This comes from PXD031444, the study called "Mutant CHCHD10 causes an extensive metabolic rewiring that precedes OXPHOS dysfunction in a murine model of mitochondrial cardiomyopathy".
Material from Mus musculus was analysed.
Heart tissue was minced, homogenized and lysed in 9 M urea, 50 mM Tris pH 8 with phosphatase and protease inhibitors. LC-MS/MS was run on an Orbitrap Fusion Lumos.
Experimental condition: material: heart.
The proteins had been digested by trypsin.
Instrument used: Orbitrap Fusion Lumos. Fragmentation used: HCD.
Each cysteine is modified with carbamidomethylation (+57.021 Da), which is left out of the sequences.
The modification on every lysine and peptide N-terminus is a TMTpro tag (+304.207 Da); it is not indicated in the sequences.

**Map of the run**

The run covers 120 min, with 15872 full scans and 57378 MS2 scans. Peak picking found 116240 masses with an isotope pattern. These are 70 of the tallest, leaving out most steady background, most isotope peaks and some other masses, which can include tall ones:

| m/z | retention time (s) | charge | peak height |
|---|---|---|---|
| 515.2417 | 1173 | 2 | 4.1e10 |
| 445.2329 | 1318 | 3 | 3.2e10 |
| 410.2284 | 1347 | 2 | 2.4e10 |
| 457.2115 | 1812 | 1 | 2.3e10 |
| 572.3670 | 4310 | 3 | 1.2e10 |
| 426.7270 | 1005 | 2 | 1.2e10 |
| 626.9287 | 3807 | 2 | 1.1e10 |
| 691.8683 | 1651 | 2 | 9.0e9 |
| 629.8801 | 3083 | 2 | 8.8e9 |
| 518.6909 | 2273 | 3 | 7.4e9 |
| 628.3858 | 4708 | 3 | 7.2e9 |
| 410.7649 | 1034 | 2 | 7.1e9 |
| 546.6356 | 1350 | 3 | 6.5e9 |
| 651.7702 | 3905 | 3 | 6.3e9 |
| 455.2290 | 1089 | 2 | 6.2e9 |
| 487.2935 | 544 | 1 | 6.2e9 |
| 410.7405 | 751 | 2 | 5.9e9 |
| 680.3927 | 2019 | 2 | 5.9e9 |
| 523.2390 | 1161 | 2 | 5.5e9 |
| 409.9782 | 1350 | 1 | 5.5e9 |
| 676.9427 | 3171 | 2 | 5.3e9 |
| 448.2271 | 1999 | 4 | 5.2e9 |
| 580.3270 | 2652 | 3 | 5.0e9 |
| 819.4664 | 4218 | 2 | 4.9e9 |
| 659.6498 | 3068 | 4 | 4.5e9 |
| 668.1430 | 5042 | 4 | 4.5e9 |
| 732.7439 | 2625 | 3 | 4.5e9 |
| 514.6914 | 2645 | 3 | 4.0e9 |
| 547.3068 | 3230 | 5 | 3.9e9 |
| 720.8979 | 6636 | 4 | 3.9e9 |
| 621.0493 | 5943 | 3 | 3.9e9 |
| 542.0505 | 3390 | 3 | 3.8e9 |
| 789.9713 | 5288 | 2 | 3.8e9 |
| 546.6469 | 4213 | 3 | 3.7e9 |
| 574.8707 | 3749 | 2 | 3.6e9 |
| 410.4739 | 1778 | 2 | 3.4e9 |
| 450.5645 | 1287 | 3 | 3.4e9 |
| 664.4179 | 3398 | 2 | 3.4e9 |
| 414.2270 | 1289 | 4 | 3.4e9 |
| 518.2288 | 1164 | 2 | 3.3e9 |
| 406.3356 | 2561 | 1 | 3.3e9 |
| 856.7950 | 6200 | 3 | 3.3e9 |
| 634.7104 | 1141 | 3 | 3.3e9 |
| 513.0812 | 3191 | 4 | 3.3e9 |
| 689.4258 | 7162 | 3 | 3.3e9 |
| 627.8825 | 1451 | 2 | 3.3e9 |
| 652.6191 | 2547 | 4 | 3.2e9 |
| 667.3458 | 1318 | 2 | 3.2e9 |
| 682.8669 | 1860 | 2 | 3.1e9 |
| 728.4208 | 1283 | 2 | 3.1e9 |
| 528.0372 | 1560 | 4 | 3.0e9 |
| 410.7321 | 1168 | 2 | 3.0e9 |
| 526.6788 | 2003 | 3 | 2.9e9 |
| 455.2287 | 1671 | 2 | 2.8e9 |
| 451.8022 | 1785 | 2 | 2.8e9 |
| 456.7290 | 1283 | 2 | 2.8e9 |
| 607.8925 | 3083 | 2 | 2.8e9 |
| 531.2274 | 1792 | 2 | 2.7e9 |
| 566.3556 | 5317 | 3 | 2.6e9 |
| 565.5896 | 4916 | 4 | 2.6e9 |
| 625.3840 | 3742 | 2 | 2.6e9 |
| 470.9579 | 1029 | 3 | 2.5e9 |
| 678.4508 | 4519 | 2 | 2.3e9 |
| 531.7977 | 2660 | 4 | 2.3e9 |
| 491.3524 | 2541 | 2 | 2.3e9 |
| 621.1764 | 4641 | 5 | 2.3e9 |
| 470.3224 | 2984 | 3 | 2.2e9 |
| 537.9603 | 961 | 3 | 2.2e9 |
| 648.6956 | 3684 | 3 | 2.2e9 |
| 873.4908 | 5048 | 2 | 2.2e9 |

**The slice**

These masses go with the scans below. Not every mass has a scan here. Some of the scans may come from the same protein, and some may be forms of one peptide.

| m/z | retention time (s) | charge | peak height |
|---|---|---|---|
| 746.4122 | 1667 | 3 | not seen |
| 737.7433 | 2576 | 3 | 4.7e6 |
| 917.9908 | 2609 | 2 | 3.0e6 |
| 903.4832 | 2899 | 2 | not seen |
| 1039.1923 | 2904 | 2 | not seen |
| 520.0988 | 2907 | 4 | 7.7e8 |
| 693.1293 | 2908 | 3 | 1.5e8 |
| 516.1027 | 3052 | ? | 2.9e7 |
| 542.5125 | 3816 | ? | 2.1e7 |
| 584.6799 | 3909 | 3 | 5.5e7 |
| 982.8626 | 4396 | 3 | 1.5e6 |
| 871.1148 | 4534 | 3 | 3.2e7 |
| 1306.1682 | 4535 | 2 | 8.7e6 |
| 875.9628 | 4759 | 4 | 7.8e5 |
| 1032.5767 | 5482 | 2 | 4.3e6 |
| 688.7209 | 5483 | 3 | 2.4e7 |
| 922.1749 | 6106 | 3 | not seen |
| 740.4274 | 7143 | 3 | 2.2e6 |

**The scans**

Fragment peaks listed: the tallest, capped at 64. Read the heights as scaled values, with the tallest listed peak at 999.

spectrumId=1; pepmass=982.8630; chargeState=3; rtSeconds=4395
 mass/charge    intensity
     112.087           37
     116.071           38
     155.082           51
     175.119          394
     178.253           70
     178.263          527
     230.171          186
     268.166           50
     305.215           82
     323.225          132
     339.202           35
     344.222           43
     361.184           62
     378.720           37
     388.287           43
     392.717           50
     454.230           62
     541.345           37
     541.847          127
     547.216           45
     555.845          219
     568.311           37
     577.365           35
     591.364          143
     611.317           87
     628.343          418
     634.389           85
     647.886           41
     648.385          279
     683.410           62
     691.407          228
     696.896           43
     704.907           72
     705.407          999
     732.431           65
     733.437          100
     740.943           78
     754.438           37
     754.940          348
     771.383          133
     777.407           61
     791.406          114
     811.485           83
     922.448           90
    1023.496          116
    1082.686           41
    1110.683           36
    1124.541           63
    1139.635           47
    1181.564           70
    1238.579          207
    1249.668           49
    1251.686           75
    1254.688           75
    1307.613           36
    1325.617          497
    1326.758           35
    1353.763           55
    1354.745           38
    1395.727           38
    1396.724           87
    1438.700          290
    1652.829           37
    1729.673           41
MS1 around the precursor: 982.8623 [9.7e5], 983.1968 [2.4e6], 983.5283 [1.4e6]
Peak identities: 705.407 [b7++] | 1325.617 [y13+] | 628.343 [y6+] | 175.119 [y1+] | 754.940 [b8++] | 1438.700 [y14+] | 648.385 [b6++] | 555.845 [b4++] | 1238.579 [y12+] | 591.364 [b5++] | 1023.496 [y9+] | 791.406 [y7+] | 922.448 [y8+] | 611.317 [y6-NH3+] | 811.485 [b9++] | 305.215 [cleaved tag] | 1181.564 [y11+] | 1124.541 [y10+] | 361.184 [y3+] | 454.230 [int. PGIAD] | 155.082 [int. PG] | 268.166 [int. PGI] | 696.896 [b7-NH3++] | 1082.686 [a4+] | 112.087 [immonium R-NH3] | 1110.683 [b4+] | 1307.613 [y13-H2O+] | 339.202 [int. PGIA]
Proposed sequence: KD[-18.0106]LYANNVLSGGTTMYPGIADR
ID confidence: 85%
Alternative assignments: other - 15%
Source protein: Actin, aortic smooth muscle (Acta2, P62737) (or a close relative)

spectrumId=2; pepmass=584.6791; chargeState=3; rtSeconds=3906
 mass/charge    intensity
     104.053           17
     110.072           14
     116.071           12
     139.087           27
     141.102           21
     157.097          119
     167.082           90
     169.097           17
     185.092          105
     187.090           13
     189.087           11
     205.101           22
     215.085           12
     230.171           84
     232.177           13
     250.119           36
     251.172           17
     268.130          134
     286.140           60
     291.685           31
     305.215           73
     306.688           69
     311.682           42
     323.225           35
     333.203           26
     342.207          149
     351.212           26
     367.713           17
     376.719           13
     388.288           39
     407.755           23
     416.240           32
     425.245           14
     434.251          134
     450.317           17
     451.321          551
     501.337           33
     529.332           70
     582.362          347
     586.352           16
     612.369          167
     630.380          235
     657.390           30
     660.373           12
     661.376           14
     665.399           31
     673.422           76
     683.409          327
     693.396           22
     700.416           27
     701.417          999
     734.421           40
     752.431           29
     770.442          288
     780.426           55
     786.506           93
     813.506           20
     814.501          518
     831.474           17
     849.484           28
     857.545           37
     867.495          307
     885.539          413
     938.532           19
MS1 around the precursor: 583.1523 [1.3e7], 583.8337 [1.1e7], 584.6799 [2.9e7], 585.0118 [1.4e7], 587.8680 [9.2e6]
Peak identities: 701.417 [b4+] | 451.321 [y1+] | 814.501 [b5+] | 885.539 [b6+] | 582.362 [y2+] | 683.409 [y3+] | 867.495 [y5+] | 770.442 [y4+] | 630.380 [b3+] | 612.369 [b3-H2O+] | 342.207 [y3++] | 434.251 [y5++] | 268.130 [int. PST-H2O] | 157.097 [int. PS-CO] | 185.092 [int. PS] | 786.506 [a5+] | 167.082 [int. PS-H2O] | 673.422 [a4+] | 305.215 [cleaved tag] | 529.332 [b2+] | 286.140 [int. PST] | 857.545 [a6+] | 501.337 [a2+] | 665.399 [y3-H2O+] | 291.685 [y2++] | 752.431 [y4-H2O+] | 849.484 [y5-H2O+] | 333.203 [y3-H2O++] | 141.102 [int. AP-CO] | 938.532 [y6+] | 104.053 [immonium M] | 169.097 [int. AP] | 425.245 [y5-H2O++] | 376.719 [y4-H2O++] | 189.087 [int. ST]
Proposed sequence: E[-18.0106]ITALAPSTMK
ID confidence: 85%
Alternative assignments: other - 15%
Source protein: Actin, aortic smooth muscle (Acta2, P62737) (or a close relative)

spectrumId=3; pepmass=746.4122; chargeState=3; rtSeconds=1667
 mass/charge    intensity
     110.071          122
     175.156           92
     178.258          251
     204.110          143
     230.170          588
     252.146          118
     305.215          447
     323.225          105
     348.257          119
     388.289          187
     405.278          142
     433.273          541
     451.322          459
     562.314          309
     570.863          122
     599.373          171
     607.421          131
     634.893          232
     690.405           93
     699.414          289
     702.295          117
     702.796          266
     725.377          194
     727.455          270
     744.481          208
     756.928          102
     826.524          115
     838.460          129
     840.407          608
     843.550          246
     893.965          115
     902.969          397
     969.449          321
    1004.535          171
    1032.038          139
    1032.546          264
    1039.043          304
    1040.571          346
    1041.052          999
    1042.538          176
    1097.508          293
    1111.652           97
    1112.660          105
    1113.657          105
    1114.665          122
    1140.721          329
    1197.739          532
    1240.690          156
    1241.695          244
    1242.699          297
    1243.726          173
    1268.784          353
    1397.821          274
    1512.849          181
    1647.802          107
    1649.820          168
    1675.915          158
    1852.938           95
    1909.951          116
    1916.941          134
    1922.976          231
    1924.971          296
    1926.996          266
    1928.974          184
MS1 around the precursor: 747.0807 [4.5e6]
Peak identities: 840.407 [b4+] | 433.273 [b1+] | 1197.739 [y8+] | 451.322 [y1+] | 305.215 [cleaved tag] | 1268.784 [y9+] | 1140.721 [y7+] | 969.449 [b5+] | 562.314 [b2+] | 1097.508 [b7+] | 699.414 [y10++] | 1397.821 [y10+] | 727.455 [y3-NH3+] | 843.550 [y4+] | 634.893 [y9++] | 744.481 [y3+] | 725.377 [b3+] | 1512.849 [y11+] | 599.373 [y8++] | 1675.915 [y12+] | 405.278 [a1+] | 607.421 [y2+] | 838.460 [y12++] | 570.863 [y7++] | 110.071 [immonium H] | 893.965 [b13++] | 826.524 [y4-NH3+] | 756.928 [y11++] | 690.405 [y10-H2O++]
Proposed sequence: QEYDEAGPSIVHRK
ID confidence: 99%
Alternative assignments: none found
Source protein: Actin, aortic smooth muscle (Acta2, P62737) (or a close relative)

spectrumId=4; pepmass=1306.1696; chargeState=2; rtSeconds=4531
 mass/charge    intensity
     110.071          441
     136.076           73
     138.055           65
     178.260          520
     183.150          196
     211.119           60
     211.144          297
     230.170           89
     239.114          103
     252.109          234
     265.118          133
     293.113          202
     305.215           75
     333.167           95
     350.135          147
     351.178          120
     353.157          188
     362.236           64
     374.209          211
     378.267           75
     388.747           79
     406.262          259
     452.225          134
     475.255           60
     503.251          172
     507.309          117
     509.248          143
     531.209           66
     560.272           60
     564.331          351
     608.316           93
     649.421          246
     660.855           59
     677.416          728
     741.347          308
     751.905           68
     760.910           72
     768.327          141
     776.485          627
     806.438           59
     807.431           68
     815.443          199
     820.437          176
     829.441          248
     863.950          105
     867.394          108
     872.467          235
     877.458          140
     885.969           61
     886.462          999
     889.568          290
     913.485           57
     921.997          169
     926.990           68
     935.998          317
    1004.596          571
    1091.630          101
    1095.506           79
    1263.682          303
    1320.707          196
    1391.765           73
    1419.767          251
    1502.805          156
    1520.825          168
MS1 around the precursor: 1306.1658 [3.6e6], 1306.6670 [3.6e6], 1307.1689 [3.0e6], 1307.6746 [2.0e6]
Peak identities: 886.462 [b15++] | 677.416 [b4+] | 776.485 [b5+] | 1004.596 [b7+] | 110.071 [immonium H] | 564.331 [b3+] | 935.998 [b16++] | 741.347 [y6+] | 1263.682 [b10+] | 211.144 [int. PI] | 889.568 [b6+] | 406.262 [b1+] | 1419.767 [b12+] | 829.441 [b14++] | 649.421 [a4+] | 252.109 [int. HN] | 374.209 [int. PIY] | 293.113 [int. YE] | 1320.707 [b11+] | 183.150 [int. PI-CO] | 353.157 [int. THN] | 820.437 [b14-H2O++] | 503.251 [int. PIYE] | 1520.825 [b13+] | 1502.805 [b13-H2O+] | 350.135 [y3-H2O+] | 877.458 [b15-H2O++] | 452.225 [int. VTHN] | 265.118 [int. YE-CO] | 351.178 [int. HNV] | 507.309 [b2+] | 239.114 [int. TH] | 1091.630 [b8+] | 378.267 [a1+] | 305.215 [cleaved tag] | 1391.765 [a12+] | 136.076 [immonium Y] | 926.990 [b16-H2O++] | 531.209 [y4+] | 211.119 [int. TH-CO] | 560.272 [int. PIYEG]
Proposed sequence: TTGIVLDSGDGVTHNVPIYEGY
ID confidence: 99%
Alternative assignments: none found
Source protein: Actin, aortic smooth muscle (Acta2, P62737) (or a close relative)

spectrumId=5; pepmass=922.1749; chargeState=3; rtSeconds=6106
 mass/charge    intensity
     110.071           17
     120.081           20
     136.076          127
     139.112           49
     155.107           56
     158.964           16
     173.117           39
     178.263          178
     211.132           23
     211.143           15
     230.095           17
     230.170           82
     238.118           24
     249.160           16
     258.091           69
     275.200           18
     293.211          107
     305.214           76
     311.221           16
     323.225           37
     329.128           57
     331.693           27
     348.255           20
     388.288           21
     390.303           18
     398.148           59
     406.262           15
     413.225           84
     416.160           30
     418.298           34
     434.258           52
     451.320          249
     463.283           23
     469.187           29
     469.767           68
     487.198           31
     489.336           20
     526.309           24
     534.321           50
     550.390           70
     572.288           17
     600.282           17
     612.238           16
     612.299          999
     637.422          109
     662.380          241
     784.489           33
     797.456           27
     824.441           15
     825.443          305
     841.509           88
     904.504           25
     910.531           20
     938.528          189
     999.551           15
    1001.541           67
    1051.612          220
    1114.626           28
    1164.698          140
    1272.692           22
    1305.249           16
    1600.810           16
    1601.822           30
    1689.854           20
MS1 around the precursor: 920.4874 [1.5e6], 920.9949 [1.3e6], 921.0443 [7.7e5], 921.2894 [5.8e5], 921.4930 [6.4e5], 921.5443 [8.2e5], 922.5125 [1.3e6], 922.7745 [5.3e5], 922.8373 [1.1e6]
Peak identities: 825.443 [b5+] | 451.320 [y1+] | 662.380 [b4+] | 1051.612 [b7+] | 938.528 [b6+] | 1164.698 [b8+] | 136.076 [immonium Y] | 637.422 [y3+] | 841.509 [y5+] | 305.214 [cleaved tag] | 550.390 [y2+] | 258.091 [int. PC] | 1001.541 [y6+] | 329.128 [int. PCA] | 534.321 [b3+] | 784.489 [y4+] | 487.198 [int. PCASA] | 416.160 [int. PCAS] | 1601.822 [y12+ iso1] | 1114.626 [y7+] | 463.283 [b2+] | 1272.692 [y9+] | 910.531 [a6+] | 120.081 [immonium F] | 600.282 [int. PCASAL] | 230.095 [int. PC-CO] | 1600.810 [y12+] | 406.262 [b1+] | 211.143 [int. LP]
Proposed sequence: TGAQYILLPCASALCGFSVK
ID confidence: 99%
Alternative assignments: none found
Source protein: Protein FAM234A (Fam234a, Q8C0Z1)

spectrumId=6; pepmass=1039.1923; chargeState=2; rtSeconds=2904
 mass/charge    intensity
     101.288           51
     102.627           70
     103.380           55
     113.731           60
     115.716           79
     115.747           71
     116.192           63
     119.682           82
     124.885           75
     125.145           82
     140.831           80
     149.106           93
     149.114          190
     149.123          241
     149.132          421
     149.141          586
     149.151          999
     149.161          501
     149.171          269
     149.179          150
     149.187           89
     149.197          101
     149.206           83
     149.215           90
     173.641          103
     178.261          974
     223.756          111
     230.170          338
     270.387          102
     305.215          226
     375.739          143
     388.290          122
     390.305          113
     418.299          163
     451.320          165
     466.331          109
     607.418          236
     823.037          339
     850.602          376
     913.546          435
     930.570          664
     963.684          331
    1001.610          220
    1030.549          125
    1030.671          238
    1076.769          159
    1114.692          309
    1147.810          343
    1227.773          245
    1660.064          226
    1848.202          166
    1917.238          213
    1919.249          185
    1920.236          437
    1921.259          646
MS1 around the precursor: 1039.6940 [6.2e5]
Peak identities: 930.570 [y5+] | 913.546 [y5-NH3+] | 850.602 [b2+] | 1147.810 [b5+] | 963.684 [b3+] | 1114.692 [y7+] | 1227.773 [y8+] | 1030.671 [parent-NH3++] | 607.418 [y2+] | 305.215 [cleaved tag] | 1660.064 [y9+] | 1001.610 [y6+] | 451.320 [y1+] | 418.299 [b1+] | 1076.769 [b4+] | 390.305 [a1+]
Proposed sequence: IKIIAPPERK
ID confidence: 99%
Alternative assignments: none found
Source protein: Actin, aortic smooth muscle (Acta2, P62737) (or a close relative)

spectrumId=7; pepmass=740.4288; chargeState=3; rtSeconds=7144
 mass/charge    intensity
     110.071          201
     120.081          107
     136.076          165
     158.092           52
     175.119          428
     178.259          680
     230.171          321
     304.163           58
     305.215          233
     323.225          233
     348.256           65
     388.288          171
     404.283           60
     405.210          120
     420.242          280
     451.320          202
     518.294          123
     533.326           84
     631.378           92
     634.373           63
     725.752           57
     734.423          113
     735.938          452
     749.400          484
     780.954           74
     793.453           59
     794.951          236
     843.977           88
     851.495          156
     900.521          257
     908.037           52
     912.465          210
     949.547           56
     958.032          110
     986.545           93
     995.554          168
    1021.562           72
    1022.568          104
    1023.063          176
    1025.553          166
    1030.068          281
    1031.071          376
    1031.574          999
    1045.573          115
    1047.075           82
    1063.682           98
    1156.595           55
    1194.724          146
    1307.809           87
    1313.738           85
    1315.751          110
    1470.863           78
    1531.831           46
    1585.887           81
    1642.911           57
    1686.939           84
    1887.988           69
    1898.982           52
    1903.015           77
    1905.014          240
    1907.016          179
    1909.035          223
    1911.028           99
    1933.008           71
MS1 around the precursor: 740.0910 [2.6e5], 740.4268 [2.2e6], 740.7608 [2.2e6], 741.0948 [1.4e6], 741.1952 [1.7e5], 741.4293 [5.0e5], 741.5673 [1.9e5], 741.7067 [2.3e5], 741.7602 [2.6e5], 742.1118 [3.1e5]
Peak identities: 749.400 [b4+] | 735.938 [y9++] | 175.119 [y1+] | 420.242 [b1+] | 900.521 [y12++] | 794.951 [b8++] | 305.215 [cleaved tag] | 912.465 [b5+] | 1025.553 [b6+] | 136.076 [immonium Y] | 851.495 [b9++] | 1194.724 [y7+] | 518.294 [y4+] | 405.210 [y3+] | 734.423 [parent-H2O+++] | 1063.682 [y6+] | 631.378 [y5+] | 843.977 [y11++] | 1307.809 [y8+] | 1686.939 [y11+] | 533.326 [b2+] | 1585.887 [y10+] | 1470.863 [y9+] | 634.373 [b3+] | 793.453 [y10++] | 304.163 [y2+] | 949.547 [b11-H2O++] | 1156.595 [b7+] | 158.092 [y1-NH3+] | 908.037 [b10++]
Proposed sequence: DLTDYLMKILTER
ID confidence: 99%
Alternative assignments: none found
Source protein: Actin, aortic smooth muscle (Acta2, P62737) (or a close relative)

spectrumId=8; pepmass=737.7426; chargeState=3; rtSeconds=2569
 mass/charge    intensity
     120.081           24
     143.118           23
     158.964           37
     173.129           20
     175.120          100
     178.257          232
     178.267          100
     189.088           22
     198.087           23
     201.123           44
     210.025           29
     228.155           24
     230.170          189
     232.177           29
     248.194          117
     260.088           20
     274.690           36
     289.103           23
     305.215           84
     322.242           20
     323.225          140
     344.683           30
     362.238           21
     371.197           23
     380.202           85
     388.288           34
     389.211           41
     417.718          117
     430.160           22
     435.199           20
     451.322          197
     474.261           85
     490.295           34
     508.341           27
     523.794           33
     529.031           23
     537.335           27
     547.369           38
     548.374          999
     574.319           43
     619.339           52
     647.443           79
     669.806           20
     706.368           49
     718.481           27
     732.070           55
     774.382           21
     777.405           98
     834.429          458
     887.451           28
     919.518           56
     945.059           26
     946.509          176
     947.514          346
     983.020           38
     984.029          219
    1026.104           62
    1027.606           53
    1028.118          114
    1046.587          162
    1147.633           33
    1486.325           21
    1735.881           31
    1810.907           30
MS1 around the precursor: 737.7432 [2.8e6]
Peak identities: 548.374 [y2+] | 834.429 [b6+] | 947.514 [b7+] | 451.322 [y1+] | 1046.587 [b8+] | 777.405 [b5+] | 305.215 [cleaved tag] | 647.443 [y3+] | 919.518 [a7+] | 732.070 [parent-NH3+++] | 619.339 [b3+] | 706.368 [b4+] | 201.123 [int. VT] | 574.319 [y9-H2O++] | 274.690 [y2++] | 490.295 [b2+] | 1147.633 [b9+] | 523.794 [y8-H2O++] | 718.481 [y4+] | 189.088 [int. TS] | 362.238 [b1+] | 173.129 [int. VT-CO] | 260.088 [int. SDG]
Proposed sequence: GQESAGIVTSDGSAVPK
ID confidence: 99%
Alternative assignments: none found
Source protein: Amidophosphoribosyltransferase (Ppat, Q8CIH9)

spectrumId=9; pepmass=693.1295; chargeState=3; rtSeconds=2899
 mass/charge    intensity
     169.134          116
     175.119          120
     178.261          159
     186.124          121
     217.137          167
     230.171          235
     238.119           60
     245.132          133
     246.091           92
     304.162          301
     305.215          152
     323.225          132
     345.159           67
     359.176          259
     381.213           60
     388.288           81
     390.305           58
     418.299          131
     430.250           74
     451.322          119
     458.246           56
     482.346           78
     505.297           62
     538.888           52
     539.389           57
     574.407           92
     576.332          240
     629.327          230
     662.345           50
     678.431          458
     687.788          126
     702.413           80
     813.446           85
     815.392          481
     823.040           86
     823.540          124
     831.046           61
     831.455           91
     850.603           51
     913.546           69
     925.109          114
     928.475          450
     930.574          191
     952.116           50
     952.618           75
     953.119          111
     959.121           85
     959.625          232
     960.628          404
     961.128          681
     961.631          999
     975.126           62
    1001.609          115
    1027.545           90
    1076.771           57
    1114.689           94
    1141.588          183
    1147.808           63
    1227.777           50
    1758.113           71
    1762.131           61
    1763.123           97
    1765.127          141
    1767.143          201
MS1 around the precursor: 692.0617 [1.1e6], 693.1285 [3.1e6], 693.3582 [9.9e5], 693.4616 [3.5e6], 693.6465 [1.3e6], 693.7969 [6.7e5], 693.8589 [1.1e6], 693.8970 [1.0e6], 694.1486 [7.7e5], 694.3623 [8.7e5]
Same neutral mass as scan 6, at another charge and at about the same time. Shared peaks include that scan's b2+, b4+, b5+, y1+, y5+, y6+, y7+ and y8+.
Peak identities: 930.574 [y5+] | 305.215 [cleaved tag] | 418.299 [b1+] | 451.322 [y1+] | 1001.609 [y6+] | 1114.689 [y7+] | 574.407 [b5++] | 482.346 [b3++] | 913.546 [y5-NH3+] | 1147.808 [b5+] | 390.305 [a1+] | 1076.771 [b4+] | 539.389 [b4++ iso1] | 538.888 [b4++] | 850.603 [b2+] | 1227.777 [y8+]
Proposed sequence: IKIIAPPERK
ID confidence: 90%
Alternative assignments: none found
Source protein: Actin, aortic smooth muscle (Acta2, P62737) (or a close relative)

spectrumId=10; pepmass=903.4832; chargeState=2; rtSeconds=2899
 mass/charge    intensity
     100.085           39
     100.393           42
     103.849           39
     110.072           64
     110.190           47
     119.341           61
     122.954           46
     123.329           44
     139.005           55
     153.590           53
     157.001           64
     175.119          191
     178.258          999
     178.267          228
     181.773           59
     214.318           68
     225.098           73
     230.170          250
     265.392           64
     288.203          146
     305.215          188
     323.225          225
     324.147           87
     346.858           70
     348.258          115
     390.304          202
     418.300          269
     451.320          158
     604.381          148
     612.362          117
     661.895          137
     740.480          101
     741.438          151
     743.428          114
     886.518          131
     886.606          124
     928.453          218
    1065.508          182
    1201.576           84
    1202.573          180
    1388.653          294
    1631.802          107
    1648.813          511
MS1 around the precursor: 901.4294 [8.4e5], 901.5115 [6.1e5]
Peak identities: 1388.653 [y10+] | 418.300 [b1+] | 928.453 [y7+] | 390.304 [a1+] | 175.119 [y1+] | 305.215 [cleaved tag] | 1065.508 [y8+] | 1202.573 [y9+] | 741.438 [b3+] | 604.381 [b2+] | 288.203 [y2+] | 110.072 [immonium H]
Proposed sequence: IWHHSFYNELR
ID confidence: 90%
Alternative assignments: none found
Source protein: Actin, aortic smooth muscle (Acta2, P62737) (or a close relative)

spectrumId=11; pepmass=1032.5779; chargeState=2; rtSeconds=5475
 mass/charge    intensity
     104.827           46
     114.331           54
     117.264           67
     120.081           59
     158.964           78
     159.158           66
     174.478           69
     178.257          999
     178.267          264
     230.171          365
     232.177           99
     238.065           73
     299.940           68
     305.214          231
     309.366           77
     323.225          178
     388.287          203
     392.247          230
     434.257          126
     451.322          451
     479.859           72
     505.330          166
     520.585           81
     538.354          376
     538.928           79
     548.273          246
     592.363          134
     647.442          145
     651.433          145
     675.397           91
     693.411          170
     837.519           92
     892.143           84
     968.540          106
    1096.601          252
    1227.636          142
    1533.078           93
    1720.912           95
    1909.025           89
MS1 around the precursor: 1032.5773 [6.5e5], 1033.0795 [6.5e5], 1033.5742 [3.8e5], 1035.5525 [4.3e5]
Peak identities: 451.322 [y1+] | 538.354 [y2+] | 1096.601 [b7+] | 305.214 [cleaved tag] | 392.247 [b1+] | 693.411 [b4+] | 505.330 [b2+] | 651.433 [y3+] | 1227.636 [b8+] | 592.363 [b3+] | 968.540 [b6+] | 837.519 [y4+] | 675.397 [b4-H2O+] | 120.081 [immonium F]
Proposed sequence: SLSTFQQMWISK
ID confidence: 99%
Alternative assignments: none found
Source protein: Actin, aortic smooth muscle (Acta2, P62737) (or a close relative)

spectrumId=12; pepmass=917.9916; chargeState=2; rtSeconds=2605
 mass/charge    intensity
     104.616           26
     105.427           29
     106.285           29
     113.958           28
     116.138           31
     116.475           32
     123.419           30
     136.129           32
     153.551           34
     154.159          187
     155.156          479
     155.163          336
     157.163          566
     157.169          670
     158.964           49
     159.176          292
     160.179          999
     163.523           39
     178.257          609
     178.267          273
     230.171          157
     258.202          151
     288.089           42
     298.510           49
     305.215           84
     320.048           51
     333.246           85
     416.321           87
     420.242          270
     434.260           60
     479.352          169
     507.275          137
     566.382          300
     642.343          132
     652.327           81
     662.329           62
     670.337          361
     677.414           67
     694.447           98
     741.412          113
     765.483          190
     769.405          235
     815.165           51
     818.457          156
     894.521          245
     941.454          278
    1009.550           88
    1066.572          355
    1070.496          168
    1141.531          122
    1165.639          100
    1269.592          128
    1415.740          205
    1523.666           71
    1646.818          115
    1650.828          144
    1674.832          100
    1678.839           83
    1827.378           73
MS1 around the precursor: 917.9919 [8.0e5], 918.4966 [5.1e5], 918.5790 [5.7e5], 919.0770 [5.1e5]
Peak identities: 670.337 [b3+] | 1066.572 [y7+] | 941.454 [b6+] | 420.242 [b1+] | 894.521 [y5+] | 769.405 [b4+] | 1415.740 [y10+] | 765.483 [y4+] | 1070.496 [b7+] | 507.275 [b2+] | 642.343 [a3+] | 1141.531 [b8+] | 741.412 [a4+] | 1165.639 [y8+] | 694.447 [y3+] | 1009.550 [y6+] | 305.215 [cleaved tag] | 652.327 [b3-H2O+] | 677.414 [y3-NH3+]
Proposed sequence: DSYVGDEARSK
ID confidence: 99%
Alternative assignments: none found
Source protein: a variant or close relative of Actin, aortic smooth muscle (Acta2, P62737)

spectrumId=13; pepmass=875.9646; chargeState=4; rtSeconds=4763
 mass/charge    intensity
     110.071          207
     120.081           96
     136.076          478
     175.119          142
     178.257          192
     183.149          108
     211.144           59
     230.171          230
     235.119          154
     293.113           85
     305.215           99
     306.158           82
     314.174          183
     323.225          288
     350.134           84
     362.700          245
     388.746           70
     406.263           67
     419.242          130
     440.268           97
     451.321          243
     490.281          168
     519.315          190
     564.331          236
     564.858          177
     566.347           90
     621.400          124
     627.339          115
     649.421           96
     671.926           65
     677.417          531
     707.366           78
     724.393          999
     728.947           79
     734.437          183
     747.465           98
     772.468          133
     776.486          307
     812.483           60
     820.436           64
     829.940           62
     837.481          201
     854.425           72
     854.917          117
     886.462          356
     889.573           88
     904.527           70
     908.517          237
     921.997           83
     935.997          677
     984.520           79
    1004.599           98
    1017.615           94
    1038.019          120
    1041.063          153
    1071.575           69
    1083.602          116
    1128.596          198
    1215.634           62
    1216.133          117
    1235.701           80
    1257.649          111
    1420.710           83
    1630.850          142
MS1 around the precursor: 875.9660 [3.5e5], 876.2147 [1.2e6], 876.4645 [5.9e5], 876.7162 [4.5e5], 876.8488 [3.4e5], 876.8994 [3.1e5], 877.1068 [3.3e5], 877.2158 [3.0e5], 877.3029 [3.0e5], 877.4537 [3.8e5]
Relative to scan 4, the neutral mass is about 889.50 Da heavier. Shared peaks include that scan's b1+, b3+, b4+, b5+, b6+, b7+, b15++ and b16++. Shifted by that mass: that scan's y4+ to 1420.710 (y12+ here), y6+ to 1630.850 (y14+ here).
Peak identities: 724.393 [y6+] | 935.997 [b16++] | 677.417 [b4+] | 136.076 [immonium Y] | 886.462 [b15++] | 776.486 [b5+] | 362.700 [y6++] | 908.517 [y8+] | 564.331 [b3+] | 110.071 [immonium H] | 837.481 [y7+] | 1128.596 [y10+] | 314.174 [y5++] | 490.281 [y4+] | 235.119 [int. PH] | 1041.063 [b18++] | 1630.850 [y14+] | 175.119 [y1+] | 419.242 [y3+] | 1216.133 [b21++ iso1] | 627.339 [y5+] | 1257.649 [y11+] | 183.149 [int. PI-CO] | 305.215 [cleaved tag] | 1004.599 [b7+] | 649.421 [a4+] | 889.573 [b6+] | 293.113 [int. YE] | 350.134 [int. YEG] | 1420.710 [y12+] | 306.158 [y2+] | 984.520 [b17++] | 707.366 [y6-NH3+] | 1071.575 [y9+] | 406.263 [b1+] | 1215.634 [b21++] | 211.144 [int. PI]
Proposed sequence: TTGIVLDSGDGVTHNVPIYEGYALPHAIMR
ID confidence: 99%
Alternative assignments: none found
Source protein: Actin, aortic smooth muscle (Acta2, P62737) (or a close relative)

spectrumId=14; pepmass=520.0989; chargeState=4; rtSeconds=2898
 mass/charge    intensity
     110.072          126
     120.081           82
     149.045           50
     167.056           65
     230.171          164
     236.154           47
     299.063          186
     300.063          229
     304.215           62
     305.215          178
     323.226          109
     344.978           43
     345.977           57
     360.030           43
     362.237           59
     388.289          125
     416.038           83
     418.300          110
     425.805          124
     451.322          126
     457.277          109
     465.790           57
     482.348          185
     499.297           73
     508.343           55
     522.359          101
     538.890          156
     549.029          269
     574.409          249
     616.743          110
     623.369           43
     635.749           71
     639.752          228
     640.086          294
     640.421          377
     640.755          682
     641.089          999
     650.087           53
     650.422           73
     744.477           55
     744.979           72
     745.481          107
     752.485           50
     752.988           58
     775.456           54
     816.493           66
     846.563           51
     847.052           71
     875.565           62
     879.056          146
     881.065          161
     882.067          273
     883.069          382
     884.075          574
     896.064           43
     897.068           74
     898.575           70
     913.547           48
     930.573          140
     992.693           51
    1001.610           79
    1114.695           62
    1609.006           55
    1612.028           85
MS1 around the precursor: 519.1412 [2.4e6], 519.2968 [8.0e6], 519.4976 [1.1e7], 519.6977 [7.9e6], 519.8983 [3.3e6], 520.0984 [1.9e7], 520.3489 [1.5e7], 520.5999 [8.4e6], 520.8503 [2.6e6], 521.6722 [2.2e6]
The same neutral mass as scan 9, at another charge and at about the same time. Recurring here: scan 9's b1+, b3++, b4++, b5++, y1+, y5+, y6+ and y7+.
Peak identities: 574.409 [b5++] | 482.348 [b3++] | 305.215 [cleaved tag] | 538.890 [b4++] | 930.573 [y5+] | 451.322 [y1+] | 425.805 [b2++] | 418.300 [b1+] | 457.277 [y5-NH3++] | 1001.610 [y6+] | 816.493 [y4-NH3+] | 1114.695 [y7+] | 304.215 [y2++] | 465.790 [y5++] | 913.547 [y5-NH3+]
Proposed sequence: IKIIAPPERK
ID confidence: 99%
Alternative assignments: none found
Source protein: Actin, aortic smooth muscle (Acta2, P62737) (or a close relative)

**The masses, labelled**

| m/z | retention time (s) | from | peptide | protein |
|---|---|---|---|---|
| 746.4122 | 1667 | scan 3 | QEYDEAGPSIVHRK | Acta2 (or a close relative) |
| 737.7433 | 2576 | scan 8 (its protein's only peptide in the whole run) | GQESAGIVTSDGSAVPK | Ppat (rests on one peptide) |
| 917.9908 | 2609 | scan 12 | DSYVGDEARSK | a variant or close relative of Acta2 |
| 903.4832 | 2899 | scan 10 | IWHHSFYNELR | Acta2 (or a close relative) |
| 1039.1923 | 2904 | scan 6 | IKIIAPPERK | Acta2 (or a close relative) |
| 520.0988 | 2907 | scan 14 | IKIIAPPERK | Acta2 (or a close relative) |
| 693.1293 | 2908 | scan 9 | IKIIAPPERK | Acta2 (or a close relative) |
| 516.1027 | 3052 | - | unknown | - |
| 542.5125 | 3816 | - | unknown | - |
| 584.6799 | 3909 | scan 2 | E[-18.0106]ITALAPSTMK | Acta2 (or a close relative) |
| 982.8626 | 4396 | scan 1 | KD[-18.0106]LYANNVLSGGTTMYPGIADR | Acta2 (or a close relative) |
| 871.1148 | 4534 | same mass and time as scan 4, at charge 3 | TTGIVLDSGDGVTHNVPIYEGY | Acta2 (or a close relative) |
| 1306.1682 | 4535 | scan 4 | TTGIVLDSGDGVTHNVPIYEGY | Acta2 (or a close relative) |
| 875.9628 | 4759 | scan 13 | TTGIVLDSGDGVTHNVPIYEGYALPHAIMR | Acta2 (or a close relative) |
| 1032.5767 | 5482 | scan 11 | SLSTFQQMWISK | Acta2 (or a close relative) |
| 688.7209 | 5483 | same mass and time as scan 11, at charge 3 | SLSTFQQMWISK | Acta2 (or a close relative) |
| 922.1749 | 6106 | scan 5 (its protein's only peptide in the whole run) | TGAQYILLPCASALCGFSVK | Fam234a (rests on one peptide) |
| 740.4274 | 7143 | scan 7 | DLTDYLMKILTER | Acta2 (or a close relative) |

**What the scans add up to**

- Scans 1, 2, 3, 4, 6, 7, 9, 10, 11, 12, 13 and 14: 10 peptides of Actin, aortic smooth muscle (Acta2, P62737) or of its close relatives.